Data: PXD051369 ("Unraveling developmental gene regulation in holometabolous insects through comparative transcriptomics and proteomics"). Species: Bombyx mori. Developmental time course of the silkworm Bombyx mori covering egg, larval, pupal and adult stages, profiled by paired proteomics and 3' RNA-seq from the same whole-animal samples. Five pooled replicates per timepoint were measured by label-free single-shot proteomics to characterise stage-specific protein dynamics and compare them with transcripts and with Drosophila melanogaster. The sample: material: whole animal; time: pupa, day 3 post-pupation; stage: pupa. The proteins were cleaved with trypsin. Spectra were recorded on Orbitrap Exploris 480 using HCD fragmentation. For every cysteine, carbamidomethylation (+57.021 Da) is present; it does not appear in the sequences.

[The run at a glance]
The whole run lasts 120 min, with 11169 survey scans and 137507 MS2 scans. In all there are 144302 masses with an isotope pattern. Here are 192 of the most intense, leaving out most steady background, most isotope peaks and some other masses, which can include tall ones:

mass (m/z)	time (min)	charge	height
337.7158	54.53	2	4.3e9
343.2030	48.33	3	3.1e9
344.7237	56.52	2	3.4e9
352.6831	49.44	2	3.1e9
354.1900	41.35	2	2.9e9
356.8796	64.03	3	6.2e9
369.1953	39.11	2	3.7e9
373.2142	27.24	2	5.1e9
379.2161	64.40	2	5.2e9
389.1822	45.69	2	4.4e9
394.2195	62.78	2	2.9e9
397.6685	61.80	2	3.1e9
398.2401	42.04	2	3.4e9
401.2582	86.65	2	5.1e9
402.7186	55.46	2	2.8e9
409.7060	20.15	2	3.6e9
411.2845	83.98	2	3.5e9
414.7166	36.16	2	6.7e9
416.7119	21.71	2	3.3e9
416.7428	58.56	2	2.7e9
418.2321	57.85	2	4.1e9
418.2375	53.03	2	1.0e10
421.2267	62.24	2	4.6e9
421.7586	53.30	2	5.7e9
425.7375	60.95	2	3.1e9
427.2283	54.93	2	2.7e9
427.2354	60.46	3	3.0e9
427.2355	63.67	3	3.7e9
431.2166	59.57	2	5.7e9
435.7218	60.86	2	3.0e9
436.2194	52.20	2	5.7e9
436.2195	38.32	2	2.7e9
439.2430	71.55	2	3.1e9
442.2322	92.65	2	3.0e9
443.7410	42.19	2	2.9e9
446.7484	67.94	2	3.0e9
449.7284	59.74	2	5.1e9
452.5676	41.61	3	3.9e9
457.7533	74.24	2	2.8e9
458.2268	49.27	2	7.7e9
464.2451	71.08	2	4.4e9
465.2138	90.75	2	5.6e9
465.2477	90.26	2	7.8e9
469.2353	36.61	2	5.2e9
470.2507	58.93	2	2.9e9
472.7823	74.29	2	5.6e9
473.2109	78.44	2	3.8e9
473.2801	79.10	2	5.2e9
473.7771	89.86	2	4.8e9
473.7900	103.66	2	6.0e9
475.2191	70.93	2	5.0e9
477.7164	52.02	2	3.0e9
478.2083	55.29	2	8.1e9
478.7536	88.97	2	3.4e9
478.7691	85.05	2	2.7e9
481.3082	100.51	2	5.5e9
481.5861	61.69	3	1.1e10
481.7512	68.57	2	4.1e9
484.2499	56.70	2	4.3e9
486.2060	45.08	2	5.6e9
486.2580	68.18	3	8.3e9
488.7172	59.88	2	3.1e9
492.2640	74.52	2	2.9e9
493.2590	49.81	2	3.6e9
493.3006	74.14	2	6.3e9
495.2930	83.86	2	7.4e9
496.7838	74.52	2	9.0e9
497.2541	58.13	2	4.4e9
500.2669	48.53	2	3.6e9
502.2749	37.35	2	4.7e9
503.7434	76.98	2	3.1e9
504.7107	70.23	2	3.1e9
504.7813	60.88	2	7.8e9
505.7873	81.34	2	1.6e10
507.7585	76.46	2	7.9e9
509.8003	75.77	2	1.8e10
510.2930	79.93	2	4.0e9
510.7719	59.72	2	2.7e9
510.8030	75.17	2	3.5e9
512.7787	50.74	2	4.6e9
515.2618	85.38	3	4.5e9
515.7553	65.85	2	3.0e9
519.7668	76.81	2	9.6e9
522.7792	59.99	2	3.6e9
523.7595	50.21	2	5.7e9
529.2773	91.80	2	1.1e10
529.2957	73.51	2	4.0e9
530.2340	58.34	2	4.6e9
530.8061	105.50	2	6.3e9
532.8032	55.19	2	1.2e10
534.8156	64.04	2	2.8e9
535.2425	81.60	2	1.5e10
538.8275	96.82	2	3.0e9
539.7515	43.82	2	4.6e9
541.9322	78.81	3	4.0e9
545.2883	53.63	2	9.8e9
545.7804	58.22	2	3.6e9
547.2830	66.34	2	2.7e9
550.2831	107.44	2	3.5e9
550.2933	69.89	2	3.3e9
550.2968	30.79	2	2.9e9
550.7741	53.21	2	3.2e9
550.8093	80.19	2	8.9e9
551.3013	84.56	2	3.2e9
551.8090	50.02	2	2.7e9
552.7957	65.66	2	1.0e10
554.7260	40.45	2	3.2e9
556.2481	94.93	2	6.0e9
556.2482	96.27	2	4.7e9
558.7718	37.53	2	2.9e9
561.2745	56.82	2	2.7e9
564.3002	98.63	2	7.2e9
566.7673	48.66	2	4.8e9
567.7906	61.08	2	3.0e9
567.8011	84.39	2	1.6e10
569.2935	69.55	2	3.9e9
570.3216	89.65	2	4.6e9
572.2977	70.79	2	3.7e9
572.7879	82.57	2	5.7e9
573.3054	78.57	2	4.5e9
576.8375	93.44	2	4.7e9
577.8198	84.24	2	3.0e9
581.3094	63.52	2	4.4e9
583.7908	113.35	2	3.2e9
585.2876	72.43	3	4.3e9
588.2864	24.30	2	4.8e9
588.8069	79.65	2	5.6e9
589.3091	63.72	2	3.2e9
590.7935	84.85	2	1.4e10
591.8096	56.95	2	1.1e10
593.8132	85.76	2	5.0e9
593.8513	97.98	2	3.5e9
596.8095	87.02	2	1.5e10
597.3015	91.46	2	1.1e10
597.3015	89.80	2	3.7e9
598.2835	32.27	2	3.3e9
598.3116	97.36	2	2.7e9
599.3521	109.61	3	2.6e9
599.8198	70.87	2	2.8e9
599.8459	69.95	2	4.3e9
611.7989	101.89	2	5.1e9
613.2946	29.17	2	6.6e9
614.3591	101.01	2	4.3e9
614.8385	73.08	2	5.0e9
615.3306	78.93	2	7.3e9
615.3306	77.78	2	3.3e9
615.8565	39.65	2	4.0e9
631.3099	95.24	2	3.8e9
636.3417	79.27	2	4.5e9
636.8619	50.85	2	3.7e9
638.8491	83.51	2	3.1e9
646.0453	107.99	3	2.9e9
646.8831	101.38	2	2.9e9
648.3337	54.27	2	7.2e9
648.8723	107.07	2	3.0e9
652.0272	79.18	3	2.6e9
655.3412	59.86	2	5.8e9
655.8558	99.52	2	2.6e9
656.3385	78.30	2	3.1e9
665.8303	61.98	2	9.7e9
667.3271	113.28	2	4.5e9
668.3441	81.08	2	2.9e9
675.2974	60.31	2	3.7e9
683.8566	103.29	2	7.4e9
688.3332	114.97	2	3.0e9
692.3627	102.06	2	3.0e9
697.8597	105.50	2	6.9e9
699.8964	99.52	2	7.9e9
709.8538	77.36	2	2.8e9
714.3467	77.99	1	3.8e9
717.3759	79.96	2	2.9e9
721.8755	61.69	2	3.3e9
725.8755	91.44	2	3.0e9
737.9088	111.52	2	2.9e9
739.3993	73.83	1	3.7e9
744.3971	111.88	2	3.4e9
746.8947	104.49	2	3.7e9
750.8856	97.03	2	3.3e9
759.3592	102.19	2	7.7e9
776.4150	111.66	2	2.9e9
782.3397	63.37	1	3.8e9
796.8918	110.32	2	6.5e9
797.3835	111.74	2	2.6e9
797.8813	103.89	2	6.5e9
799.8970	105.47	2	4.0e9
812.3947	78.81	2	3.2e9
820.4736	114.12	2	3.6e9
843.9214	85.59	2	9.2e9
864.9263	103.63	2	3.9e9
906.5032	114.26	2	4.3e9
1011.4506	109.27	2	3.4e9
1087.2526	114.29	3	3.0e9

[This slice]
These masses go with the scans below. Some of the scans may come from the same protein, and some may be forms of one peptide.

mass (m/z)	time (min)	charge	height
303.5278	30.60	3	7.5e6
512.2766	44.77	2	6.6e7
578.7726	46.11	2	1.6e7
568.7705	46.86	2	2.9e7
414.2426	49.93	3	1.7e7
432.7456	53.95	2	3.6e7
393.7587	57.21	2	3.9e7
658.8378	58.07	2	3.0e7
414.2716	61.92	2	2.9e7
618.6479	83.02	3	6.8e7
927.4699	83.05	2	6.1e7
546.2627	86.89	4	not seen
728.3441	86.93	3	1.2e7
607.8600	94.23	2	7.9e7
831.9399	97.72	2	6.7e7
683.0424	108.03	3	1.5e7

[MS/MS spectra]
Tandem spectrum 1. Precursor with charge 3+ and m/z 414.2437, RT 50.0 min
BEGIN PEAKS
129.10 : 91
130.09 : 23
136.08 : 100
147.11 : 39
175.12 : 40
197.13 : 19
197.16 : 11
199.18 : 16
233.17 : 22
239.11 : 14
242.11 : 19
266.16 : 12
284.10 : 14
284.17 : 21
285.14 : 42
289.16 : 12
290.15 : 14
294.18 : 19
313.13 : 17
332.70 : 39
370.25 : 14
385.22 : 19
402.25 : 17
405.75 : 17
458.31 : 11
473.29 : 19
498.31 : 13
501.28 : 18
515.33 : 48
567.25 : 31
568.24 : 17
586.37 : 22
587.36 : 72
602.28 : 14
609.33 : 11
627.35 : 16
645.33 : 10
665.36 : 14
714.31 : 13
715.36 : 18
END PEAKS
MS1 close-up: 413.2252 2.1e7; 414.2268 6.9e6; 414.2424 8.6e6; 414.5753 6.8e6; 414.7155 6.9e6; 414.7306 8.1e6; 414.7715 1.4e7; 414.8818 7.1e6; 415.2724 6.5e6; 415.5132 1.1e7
Assigned peaks:
* 129.10 = y1-H2O+
* 147.11 = y1+
* 130.09 = y1-NH3+
* 284.17 = y2+
* 473.29 = a4+
* 385.22 = y3+
* 501.28 = b4+
* 627.35 = y5+
* 370.25 = b3+
* 498.31 = y4+
* 266.16 = y2-H2O+
* 609.33 = y5-H2O+
Hits:
1) KLQMLEITHK	90%
From: Nesprin-1 (A0A8R2LZD3)

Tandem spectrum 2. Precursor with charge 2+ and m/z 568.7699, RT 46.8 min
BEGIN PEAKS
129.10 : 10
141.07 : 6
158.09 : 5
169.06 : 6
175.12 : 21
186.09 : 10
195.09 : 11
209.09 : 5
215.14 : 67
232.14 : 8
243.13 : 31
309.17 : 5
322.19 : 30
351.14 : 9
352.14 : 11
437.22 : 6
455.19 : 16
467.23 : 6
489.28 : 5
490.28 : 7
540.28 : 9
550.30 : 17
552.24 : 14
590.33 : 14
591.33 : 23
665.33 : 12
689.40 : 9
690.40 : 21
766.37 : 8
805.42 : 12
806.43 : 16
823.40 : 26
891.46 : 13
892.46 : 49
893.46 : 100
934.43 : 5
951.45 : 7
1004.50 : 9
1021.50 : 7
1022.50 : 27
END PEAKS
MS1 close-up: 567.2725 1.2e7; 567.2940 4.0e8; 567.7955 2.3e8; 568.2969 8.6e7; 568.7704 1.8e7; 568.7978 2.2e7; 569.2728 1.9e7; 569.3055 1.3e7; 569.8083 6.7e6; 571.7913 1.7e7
Assigned peaks:
* 322.19 = y2+
* 823.40 = y7+
* 175.12 = y1+
* 455.19 = b5-NH3+
* 552.24 = y4+
* 665.33 = y5+
* 186.09 = b2+
* 766.37 = y6+
* 951.45 = y8+
* 169.06 = b2-NH3+
* 467.23 = y8-H2O++
* 158.09 = a2+
* 934.43 = y8-NH3+
Hits:
1) ANQGTIDDFR	99%
From: Nesprin-1 (A0A8R2LZD3)
Probable second peptide in the scan: LESDVTNSIR (2+, m/z 567.29): b2+ 243.13, y4+ 489.28, y5+ 590.33, y6+ 689.40, y8+ 891.46

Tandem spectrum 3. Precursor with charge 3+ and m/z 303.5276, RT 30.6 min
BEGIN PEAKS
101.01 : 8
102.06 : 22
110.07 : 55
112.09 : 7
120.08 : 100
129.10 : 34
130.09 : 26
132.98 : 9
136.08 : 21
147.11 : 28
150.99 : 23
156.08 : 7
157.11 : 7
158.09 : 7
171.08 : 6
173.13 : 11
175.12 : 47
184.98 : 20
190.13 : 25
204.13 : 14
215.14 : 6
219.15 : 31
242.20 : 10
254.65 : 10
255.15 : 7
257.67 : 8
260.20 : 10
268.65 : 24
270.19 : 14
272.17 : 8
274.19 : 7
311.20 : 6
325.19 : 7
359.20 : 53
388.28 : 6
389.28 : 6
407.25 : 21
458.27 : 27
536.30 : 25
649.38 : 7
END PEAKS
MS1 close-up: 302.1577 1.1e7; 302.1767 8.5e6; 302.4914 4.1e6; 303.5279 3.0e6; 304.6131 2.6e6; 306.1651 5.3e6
Assigned peaks:
* 110.07 = immonium H
* 129.10 = y1-H2O+
* 147.11 = y1+
* 130.09 = y1-NH3+
* 536.30 = b4+
* 268.65 = b4++
* 102.06 = immonium E
* 407.25 = b3+
* 204.13 = b3++
* 270.19 = b2+
* 260.20 = y2+
* 242.20 = a2+
* 649.38 = b5+
* 112.09 = immonium R-NH3
* 325.19 = b5++
Hits:
1) RLHELLK	50%
2) RIHELLK	50%
The sequence fits with Ile and with Leu.
From: Nesprin-1 (A0A8R2LZD3)

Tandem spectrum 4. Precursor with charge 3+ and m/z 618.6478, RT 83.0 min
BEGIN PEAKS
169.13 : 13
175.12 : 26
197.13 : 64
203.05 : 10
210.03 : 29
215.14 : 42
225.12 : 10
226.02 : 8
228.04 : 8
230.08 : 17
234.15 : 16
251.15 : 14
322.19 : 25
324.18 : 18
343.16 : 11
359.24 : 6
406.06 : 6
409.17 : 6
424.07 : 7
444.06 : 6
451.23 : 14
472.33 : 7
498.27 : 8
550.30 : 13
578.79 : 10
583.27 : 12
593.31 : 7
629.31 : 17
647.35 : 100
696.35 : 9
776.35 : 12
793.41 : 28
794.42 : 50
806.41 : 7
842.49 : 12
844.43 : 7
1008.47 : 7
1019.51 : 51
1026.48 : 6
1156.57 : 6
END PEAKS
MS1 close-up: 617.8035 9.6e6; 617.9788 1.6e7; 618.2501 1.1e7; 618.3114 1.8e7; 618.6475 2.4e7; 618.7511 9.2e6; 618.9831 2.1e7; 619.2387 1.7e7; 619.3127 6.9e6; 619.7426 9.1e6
Assigned peaks:
* 1019.51 = y9+
* 215.14 = a2+
* 793.41 = y7+
* 234.15 = y2+
* 583.27 = y5+
* 343.16 = IDN internal
* 225.12 = b2-H2O+
* 578.79 = y10++
* 696.35 = y6+
* 806.41 = y14++
* 1156.57 = y10+
Hits:
1) EIDNLLHPEPLGYESK	90%
From: Nesprin-1 (A0A8R2LZD3)

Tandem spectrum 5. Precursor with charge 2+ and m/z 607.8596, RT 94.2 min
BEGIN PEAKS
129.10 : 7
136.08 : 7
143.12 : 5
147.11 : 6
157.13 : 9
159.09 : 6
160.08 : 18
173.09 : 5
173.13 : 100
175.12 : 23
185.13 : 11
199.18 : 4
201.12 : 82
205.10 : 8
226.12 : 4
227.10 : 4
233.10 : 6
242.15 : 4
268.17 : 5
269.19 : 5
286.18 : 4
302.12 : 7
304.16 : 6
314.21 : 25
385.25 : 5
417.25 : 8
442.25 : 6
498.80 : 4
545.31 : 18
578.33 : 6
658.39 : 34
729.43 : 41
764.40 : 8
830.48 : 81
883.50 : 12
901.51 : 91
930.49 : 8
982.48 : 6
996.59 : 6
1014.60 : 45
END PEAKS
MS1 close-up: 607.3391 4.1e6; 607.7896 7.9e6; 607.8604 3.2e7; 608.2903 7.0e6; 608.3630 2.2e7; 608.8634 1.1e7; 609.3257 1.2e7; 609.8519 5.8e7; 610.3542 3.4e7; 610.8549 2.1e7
Assigned peaks:
* 173.13 = a2+
* 901.51 = y8+
* 201.12 = b2+
* 830.48 = y7+
* 1014.60 = y9+
* 729.43 = y6+
* 658.39 = y5+
* 314.21 = b3+
* 175.12 = y1+
* 545.31 = y4+
* 883.50 = y8-H2O+
* 185.13 = LA internal
* 157.13 = LA-CO internal
* 417.25 = y3+
* 996.59 = y9-H2O+
* 442.25 = y8-H2O++
* 304.16 = y2+
* 173.09 = AT internal
* 385.25 = b4+
* 242.15 = LQ internal
* 498.80 = y9-H2O++
Hits:
1) SLLATALQIER	99%
From: Nesprin-1 (A0A8R2LZD3)

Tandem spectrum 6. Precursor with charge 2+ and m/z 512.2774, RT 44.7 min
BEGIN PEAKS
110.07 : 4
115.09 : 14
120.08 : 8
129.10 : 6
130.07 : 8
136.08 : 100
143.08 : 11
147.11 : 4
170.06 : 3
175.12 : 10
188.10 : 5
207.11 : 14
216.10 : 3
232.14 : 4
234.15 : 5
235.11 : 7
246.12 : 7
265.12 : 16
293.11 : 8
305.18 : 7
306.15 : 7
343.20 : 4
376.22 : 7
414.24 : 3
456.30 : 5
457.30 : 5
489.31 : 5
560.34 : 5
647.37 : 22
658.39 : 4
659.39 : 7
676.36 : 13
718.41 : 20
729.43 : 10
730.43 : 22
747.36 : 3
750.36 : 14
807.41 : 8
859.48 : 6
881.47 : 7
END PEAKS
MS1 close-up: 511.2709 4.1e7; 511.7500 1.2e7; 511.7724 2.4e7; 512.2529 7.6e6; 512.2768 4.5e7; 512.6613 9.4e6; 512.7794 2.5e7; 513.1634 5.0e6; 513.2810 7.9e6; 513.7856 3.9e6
Assigned peaks:
* 136.08 = immonium Y
* 730.43 = y7+ M+1
* 265.12 = a2+
* 175.12 = y1+
* 729.43 = y7+
* 293.11 = b2+
* 659.39 = y6+ M+1
* 456.30 = y4+
* 658.39 = y6+
Hits:
1) YEATTPAIR picked at isotope +2	50%
From: Nesprin-1 (A0A8R2LZD3), if the peptide is right

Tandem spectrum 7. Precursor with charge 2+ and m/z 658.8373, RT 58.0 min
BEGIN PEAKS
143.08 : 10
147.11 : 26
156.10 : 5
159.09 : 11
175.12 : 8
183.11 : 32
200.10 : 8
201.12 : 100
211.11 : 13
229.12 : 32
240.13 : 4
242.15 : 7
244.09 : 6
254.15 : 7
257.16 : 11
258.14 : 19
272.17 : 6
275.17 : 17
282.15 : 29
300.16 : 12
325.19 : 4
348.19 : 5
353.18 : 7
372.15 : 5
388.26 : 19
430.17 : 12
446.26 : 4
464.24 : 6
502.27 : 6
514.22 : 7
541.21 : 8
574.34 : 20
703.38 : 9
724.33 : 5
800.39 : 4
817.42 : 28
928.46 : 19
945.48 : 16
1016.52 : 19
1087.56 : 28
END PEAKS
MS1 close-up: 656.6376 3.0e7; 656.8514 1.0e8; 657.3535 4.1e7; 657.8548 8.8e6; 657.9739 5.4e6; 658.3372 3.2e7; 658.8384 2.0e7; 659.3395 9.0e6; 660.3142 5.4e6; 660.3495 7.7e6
Assigned peaks:
* 201.12 = a2+
* 229.12 = b2+
* 282.15 = b3-H2O+
* 1087.56 = y9+
* 817.42 = y6+
* 147.11 = y1+
* 574.34 = y4+
* 258.14 = y2-NH3+
* 928.46 = y7-NH3+
* 1016.52 = y8+
* 388.26 = y3+
* 275.17 = y2+
* 945.48 = y7+
* 211.11 = b2-H2O+
* 300.16 = b3+
* 430.17 = NEW internal
* 159.09 = immonium W
* 257.16 = y2-H2O+
* 143.08 = AA internal
* 703.38 = y5+
* 200.10 = AQ internal
* 242.15 = LQ internal
* 464.24 = y7-H2O++
* 244.09 = NE internal
* 724.33 = b7-H2O+
* 372.15 = QNE internal
* 800.39 = y6-NH3+
Hits:
1) EVAAQNEWLQK picked at isotope +1	99%
From: Nesprin-1 (A0A8R2LZD3)

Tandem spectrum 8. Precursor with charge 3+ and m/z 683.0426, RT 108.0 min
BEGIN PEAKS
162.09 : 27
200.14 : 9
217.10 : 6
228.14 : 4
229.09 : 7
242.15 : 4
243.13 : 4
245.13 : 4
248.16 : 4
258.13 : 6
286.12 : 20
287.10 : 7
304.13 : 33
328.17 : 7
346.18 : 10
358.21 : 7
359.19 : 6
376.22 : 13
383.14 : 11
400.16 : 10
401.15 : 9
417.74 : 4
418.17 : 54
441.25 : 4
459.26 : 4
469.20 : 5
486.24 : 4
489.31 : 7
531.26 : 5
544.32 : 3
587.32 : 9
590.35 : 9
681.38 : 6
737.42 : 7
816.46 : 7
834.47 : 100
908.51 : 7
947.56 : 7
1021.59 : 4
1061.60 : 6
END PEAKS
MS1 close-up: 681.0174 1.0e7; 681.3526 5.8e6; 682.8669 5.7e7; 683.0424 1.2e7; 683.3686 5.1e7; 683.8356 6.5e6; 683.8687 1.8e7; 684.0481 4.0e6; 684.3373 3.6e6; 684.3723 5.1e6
Assigned peaks:
* 200.14 = a2+
* 908.51 = y8+
* 681.38 = y6+
* 228.14 = b2+
* 1021.59 = y9+
* 544.32 = y5+
Hits:
1) QVLEIQEWINIHNALAR	90%
From: Nesprin-1 (A0A8R2LZD3)

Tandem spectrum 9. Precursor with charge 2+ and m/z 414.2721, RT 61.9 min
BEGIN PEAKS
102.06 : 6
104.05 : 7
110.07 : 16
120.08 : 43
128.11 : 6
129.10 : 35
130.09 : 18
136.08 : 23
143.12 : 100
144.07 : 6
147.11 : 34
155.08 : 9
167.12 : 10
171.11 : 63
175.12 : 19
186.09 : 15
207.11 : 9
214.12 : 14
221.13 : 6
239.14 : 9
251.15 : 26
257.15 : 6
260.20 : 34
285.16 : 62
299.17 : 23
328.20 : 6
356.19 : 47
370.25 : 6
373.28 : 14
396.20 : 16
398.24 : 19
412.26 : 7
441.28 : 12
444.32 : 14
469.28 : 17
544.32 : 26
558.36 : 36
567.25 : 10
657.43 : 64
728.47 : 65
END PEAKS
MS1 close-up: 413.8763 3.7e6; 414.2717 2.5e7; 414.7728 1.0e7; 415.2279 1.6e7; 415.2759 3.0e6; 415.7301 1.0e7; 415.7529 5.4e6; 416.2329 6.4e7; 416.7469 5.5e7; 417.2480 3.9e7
Assigned peaks:
* 143.12 = a1+
* 657.43 = y6+
* 171.11 = b1+
* 285.16 = VAN internal
* 558.36 = y5+
* 129.10 = y1-H2O+
* 147.11 = y1+
* 260.20 = y2+
* 299.17 = ANL internal
* 398.24 = VANL internal
* 130.09 = y1-NH3+
* 373.28 = y3+
* 412.26 = ANLL internal
Hits:
1) [+42.0106]-KVANLLK	85%
From: Nesprin-1 (A0A8R2LZD3)

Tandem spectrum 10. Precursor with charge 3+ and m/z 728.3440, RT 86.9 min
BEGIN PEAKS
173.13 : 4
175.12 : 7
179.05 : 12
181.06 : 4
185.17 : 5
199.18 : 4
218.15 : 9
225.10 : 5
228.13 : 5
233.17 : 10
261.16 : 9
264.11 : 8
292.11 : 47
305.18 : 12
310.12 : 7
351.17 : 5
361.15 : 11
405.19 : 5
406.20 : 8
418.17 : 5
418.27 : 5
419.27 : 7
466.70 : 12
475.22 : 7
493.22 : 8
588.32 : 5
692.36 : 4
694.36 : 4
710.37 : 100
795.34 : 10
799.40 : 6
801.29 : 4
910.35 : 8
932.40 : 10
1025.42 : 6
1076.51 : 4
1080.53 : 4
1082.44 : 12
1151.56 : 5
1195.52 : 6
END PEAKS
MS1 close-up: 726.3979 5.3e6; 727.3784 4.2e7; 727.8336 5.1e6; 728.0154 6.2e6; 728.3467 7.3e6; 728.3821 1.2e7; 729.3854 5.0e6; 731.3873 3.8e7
Assigned peaks:
* 466.70 = y8++
* 361.15 = y6-NH3++
* 795.34 = y7+
* 932.40 = y8+
* 228.13 = b2+
* 1151.56 = b11+
* 694.36 = b6+
* 1080.53 = b10+
Hits:
1) VQSHLETLGDAVHGMEEAMK picked at isotope +1	80%
From: Nesprin-1 (A0A8R2LZD3), if the peptide is right

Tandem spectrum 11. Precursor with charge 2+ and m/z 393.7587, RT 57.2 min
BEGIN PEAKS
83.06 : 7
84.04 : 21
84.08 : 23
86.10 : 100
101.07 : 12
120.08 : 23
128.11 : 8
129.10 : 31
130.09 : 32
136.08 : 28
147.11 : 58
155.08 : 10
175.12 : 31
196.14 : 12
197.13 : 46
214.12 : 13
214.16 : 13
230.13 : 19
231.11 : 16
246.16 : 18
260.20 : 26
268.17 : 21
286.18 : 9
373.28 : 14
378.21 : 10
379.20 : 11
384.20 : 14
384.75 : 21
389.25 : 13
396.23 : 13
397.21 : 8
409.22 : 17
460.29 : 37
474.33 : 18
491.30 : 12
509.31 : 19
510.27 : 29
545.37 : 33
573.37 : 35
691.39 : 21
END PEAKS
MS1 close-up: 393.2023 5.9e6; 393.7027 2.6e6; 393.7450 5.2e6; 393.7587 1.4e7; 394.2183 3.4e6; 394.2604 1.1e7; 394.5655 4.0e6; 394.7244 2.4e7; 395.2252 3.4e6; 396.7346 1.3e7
Assigned peaks:
* 86.10 = immonium L/I
* 147.11 = y1+
* 545.37 = y5+
* 130.09 = y1-NH3+
* 129.10 = y1-H2O+
* 260.20 = y2+
* 84.08 = immonium K-NH3
* 268.17 = LAT-H2O internal
* 84.04 = immonium Q-NH3
* 384.75 = p-H2O++
* 509.31 = b5-H2O+
* 474.33 = y4+
* 373.28 = y3+
* 214.16 = a2+
* 396.23 = b4-H2O+
* 101.07 = a1+
* 286.18 = LAT internal
* 397.21 = b4-NH3+
Hits:
1) QLATLIK	90%
From: Nesprin-1 (A0A8R2LZD3)

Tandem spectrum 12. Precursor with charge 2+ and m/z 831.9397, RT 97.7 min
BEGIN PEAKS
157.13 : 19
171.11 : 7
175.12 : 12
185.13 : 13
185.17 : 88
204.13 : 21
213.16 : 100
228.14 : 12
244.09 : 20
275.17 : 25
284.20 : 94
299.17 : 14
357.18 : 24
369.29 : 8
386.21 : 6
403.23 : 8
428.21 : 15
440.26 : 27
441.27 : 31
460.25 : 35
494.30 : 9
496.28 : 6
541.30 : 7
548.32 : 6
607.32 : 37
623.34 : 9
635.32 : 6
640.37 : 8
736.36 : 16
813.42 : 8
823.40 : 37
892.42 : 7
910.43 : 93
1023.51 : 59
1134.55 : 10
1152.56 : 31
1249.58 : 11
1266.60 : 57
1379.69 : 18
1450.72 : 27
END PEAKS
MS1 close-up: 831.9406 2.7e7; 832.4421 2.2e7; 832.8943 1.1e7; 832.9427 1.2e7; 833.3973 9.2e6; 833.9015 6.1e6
Assigned peaks:
* 213.16 = b2+
* 284.20 = b3+
* 910.43 = y9+
* 185.17 = a2+
* 1023.51 = y10+
* 1266.60 = y12+
* 823.40 = y8+
* 607.32 = y6+
* 460.25 = y5+
* 1152.56 = y11+
* 1450.72 = y14+
* 275.17 = y3+
* 357.18 = LNE internal
* 204.13 = y2+
* 244.09 = NE internal
* 1379.69 = y13+
* 736.36 = y7+
* 428.21 = ALNE internal
* 299.17 = ALN internal
* 228.14 = LN internal
* 1249.58 = y12-NH3+
* 1134.55 = y11-H2O+
* 494.30 = b5-NH3+
* 623.34 = b6-NH3+
* 403.23 = y4+
* 640.37 = b6+
* 892.42 = y9-H2O+
* 171.11 = VA internal
* 386.21 = y4-NH3+
Hits:
1) LVALNELSSEFGQAGK	99%
From: Nesprin-1 (A0A8R2LZD3)

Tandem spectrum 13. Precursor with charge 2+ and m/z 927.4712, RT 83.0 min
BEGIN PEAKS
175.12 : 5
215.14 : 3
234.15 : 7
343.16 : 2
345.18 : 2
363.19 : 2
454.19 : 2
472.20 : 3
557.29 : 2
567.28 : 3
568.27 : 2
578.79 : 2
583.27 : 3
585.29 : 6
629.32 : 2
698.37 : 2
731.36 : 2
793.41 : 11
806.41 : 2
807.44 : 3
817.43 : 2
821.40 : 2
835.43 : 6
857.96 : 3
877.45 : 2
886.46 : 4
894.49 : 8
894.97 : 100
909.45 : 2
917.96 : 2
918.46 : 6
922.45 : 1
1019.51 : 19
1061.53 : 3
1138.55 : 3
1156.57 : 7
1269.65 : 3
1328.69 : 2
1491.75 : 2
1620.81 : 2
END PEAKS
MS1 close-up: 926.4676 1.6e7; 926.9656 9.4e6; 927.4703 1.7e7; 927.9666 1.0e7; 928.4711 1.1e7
The same neutral mass as scan 4, at another charge and at about the same time. Recurring here: that scan's y2+, y5+, y7+, y9+, y10+, y10++ and y14++.
Assigned peaks:
* 1019.51 = y9+
* 793.41 = y7+
* 1156.57 = y10+
* 234.15 = y2+
* 835.43 = b7+
* 918.46 = p-H2O++
* 585.29 = b5+
* 215.14 = a2+
* 472.20 = b4+
* 1269.65 = y11+
* 1138.55 = y10-H2O+
* 583.27 = y5+
* 567.28 = b5-H2O+
* 1061.53 = b9+
* 807.44 = a7+
* 345.18 = y3-H2O+
* 1491.75 = b13+
* 343.16 = IDN internal
* 568.27 = b5-NH3+
* 1620.81 = b14+
* 698.37 = b6+
* 557.29 = a5+
* 363.19 = y3+
* 1328.69 = b12+
* 454.19 = b4-H2O+
* 817.43 = b7-H2O+
* 578.79 = y10++
* 806.41 = y14++
* 922.45 = y8+
Hits:
1) EIDNLLHPEPLGYESK	99%
From: Nesprin-1 (A0A8R2LZD3)

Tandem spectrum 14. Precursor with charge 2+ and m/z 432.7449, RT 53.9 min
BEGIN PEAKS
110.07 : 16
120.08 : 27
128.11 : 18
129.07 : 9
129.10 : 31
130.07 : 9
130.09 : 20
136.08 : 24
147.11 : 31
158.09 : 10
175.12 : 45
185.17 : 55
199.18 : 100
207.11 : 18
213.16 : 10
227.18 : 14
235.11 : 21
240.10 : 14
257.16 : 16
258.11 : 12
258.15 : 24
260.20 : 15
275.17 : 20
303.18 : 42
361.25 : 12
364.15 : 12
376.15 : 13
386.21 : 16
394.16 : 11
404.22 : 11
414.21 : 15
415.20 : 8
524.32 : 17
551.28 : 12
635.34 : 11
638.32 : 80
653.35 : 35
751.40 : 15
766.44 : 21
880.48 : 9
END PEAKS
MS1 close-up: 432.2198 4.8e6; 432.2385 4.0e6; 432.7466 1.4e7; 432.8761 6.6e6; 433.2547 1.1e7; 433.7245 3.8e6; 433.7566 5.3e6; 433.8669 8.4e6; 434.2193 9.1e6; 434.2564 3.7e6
Assigned peaks:
* 199.18 = a2+
* 638.32 = y5+
* 147.11 = y1+
* 129.10 = y1-H2O+
* 120.08 = immonium F
* 258.15 = y2-NH3+
* 235.11 = SF internal
* 275.17 = y2+
* 130.09 = y1-NH3+
* 207.11 = SF-CO internal
* 386.21 = y3-H2O+
* 257.16 = y2-H2O+
* 751.40 = y6+
* 227.18 = b2+
* 240.10 = EQ-H2O internal
* 551.28 = y4+
* 258.11 = EQ internal
* 364.15 = SFE internal
* 404.22 = y3+
Hits:
1) LISFEQK	98%
From: Nesprin-1 (A0A8R2LZD3)

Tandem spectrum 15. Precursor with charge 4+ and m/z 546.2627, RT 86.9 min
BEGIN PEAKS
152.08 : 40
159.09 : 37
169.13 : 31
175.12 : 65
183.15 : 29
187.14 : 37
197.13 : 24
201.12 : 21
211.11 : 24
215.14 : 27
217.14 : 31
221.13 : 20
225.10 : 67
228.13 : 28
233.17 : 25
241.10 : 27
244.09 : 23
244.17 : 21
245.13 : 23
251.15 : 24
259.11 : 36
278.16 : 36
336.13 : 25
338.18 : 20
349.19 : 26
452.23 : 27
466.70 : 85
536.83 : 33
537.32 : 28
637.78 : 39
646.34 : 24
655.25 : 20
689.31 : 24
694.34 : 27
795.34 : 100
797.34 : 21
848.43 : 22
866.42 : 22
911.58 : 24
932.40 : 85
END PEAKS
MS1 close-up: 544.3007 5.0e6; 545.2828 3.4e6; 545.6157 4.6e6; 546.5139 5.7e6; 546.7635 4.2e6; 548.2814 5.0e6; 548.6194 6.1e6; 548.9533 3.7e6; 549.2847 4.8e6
Assigned peaks:
* 795.34 = y7+
* 466.70 = y8++
* 932.40 = y8+
* 637.78 = y12++
* 278.16 = y2+
* 228.13 = b2+
* 452.23 = b4+
* 349.19 = y3+
* 211.11 = b2-NH3+
* 244.09 = GDA internal
* 338.18 = SHL internal
Hits:
1) VQSHLETLGDAVHGMEEAMK	90%
From: Nesprin-1 (A0A8R2LZD3)

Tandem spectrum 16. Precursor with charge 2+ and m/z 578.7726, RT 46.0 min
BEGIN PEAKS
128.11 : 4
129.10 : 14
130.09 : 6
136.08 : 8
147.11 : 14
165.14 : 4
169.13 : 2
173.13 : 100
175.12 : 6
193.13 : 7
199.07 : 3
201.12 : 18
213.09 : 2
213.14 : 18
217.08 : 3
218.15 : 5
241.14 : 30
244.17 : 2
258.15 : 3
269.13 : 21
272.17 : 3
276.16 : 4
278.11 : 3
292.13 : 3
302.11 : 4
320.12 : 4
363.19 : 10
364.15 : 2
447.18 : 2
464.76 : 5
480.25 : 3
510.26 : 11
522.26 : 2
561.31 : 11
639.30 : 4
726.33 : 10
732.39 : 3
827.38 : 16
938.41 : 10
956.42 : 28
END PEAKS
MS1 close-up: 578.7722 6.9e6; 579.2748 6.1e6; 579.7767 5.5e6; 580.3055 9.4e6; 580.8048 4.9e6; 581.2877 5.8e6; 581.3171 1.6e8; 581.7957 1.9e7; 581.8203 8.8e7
Assigned peaks:
* 173.13 = a2+
* 956.42 = y8+
* 201.12 = b2+
* 827.38 = y7+
* 147.11 = y1+
* 129.10 = y1-H2O+
* 510.26 = y4+
* 938.41 = y8-H2O+
* 363.19 = y3+
* 726.33 = y6+
* 130.09 = y1-NH3+
* 639.30 = y5+
* 258.15 = y2-H2O+
* 217.08 = SE internal
* 199.07 = SE-H2O internal
* 447.18 = ETSE internal
Hits:
1) SIETSEFSEK	99%
From: Nesprin-1 (A0A8R2LZD3)

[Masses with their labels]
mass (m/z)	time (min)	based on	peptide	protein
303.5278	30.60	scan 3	RLHELLK (I or L uncertain)	Nesprin-1 (A0A8R2LZD3)
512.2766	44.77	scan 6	YEATTPAIR picked at isotope +2 (only a guess)	Nesprin-1 (A0A8R2LZD3), if the peptide is right
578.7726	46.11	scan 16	SIETSEFSEK	Nesprin-1 (A0A8R2LZD3)
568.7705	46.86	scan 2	ANQGTIDDFR	Nesprin-1 (A0A8R2LZD3)
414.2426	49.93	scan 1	KLQMLEITHK	Nesprin-1 (A0A8R2LZD3)
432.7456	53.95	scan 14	LISFEQK	Nesprin-1 (A0A8R2LZD3)
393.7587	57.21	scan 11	QLATLIK	Nesprin-1 (A0A8R2LZD3)
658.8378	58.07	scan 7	EVAAQNEWLQK picked at isotope +1	Nesprin-1 (A0A8R2LZD3)
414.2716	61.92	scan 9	[+42.0106]-KVANLLK	Nesprin-1 (A0A8R2LZD3)
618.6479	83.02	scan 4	EIDNLLHPEPLGYESK	Nesprin-1 (A0A8R2LZD3)
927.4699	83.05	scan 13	EIDNLLHPEPLGYESK	Nesprin-1 (A0A8R2LZD3)
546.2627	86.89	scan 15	VQSHLETLGDAVHGMEEAMK	Nesprin-1 (A0A8R2LZD3)
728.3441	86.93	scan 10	VQSHLETLGDAVHGMEEAMK picked at isotope +1 (uncertain)	Nesprin-1 (A0A8R2LZD3), if the peptide is right
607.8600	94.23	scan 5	SLLATALQIER	Nesprin-1 (A0A8R2LZD3)
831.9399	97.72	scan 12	LVALNELSSEFGQAGK	Nesprin-1 (A0A8R2LZD3)
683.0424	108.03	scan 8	QVLEIQEWINIHNALAR	Nesprin-1 (A0A8R2LZD3)

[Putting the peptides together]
- Scans 1, 2, 3, 4, 5, 7, 8, 9, 11, 12, 13, 14, 15 and 16: 13 peptides of Nesprin-1 (A0A8R2LZD3). These scans cover residues 6103-6113, 6233-6293, 6363-6372, 6404-6419, 6465-6474, 6482-6508, 6516-6522 and 6566-6572 of its 16957 residues. Scans 6 and 10 may belong here too.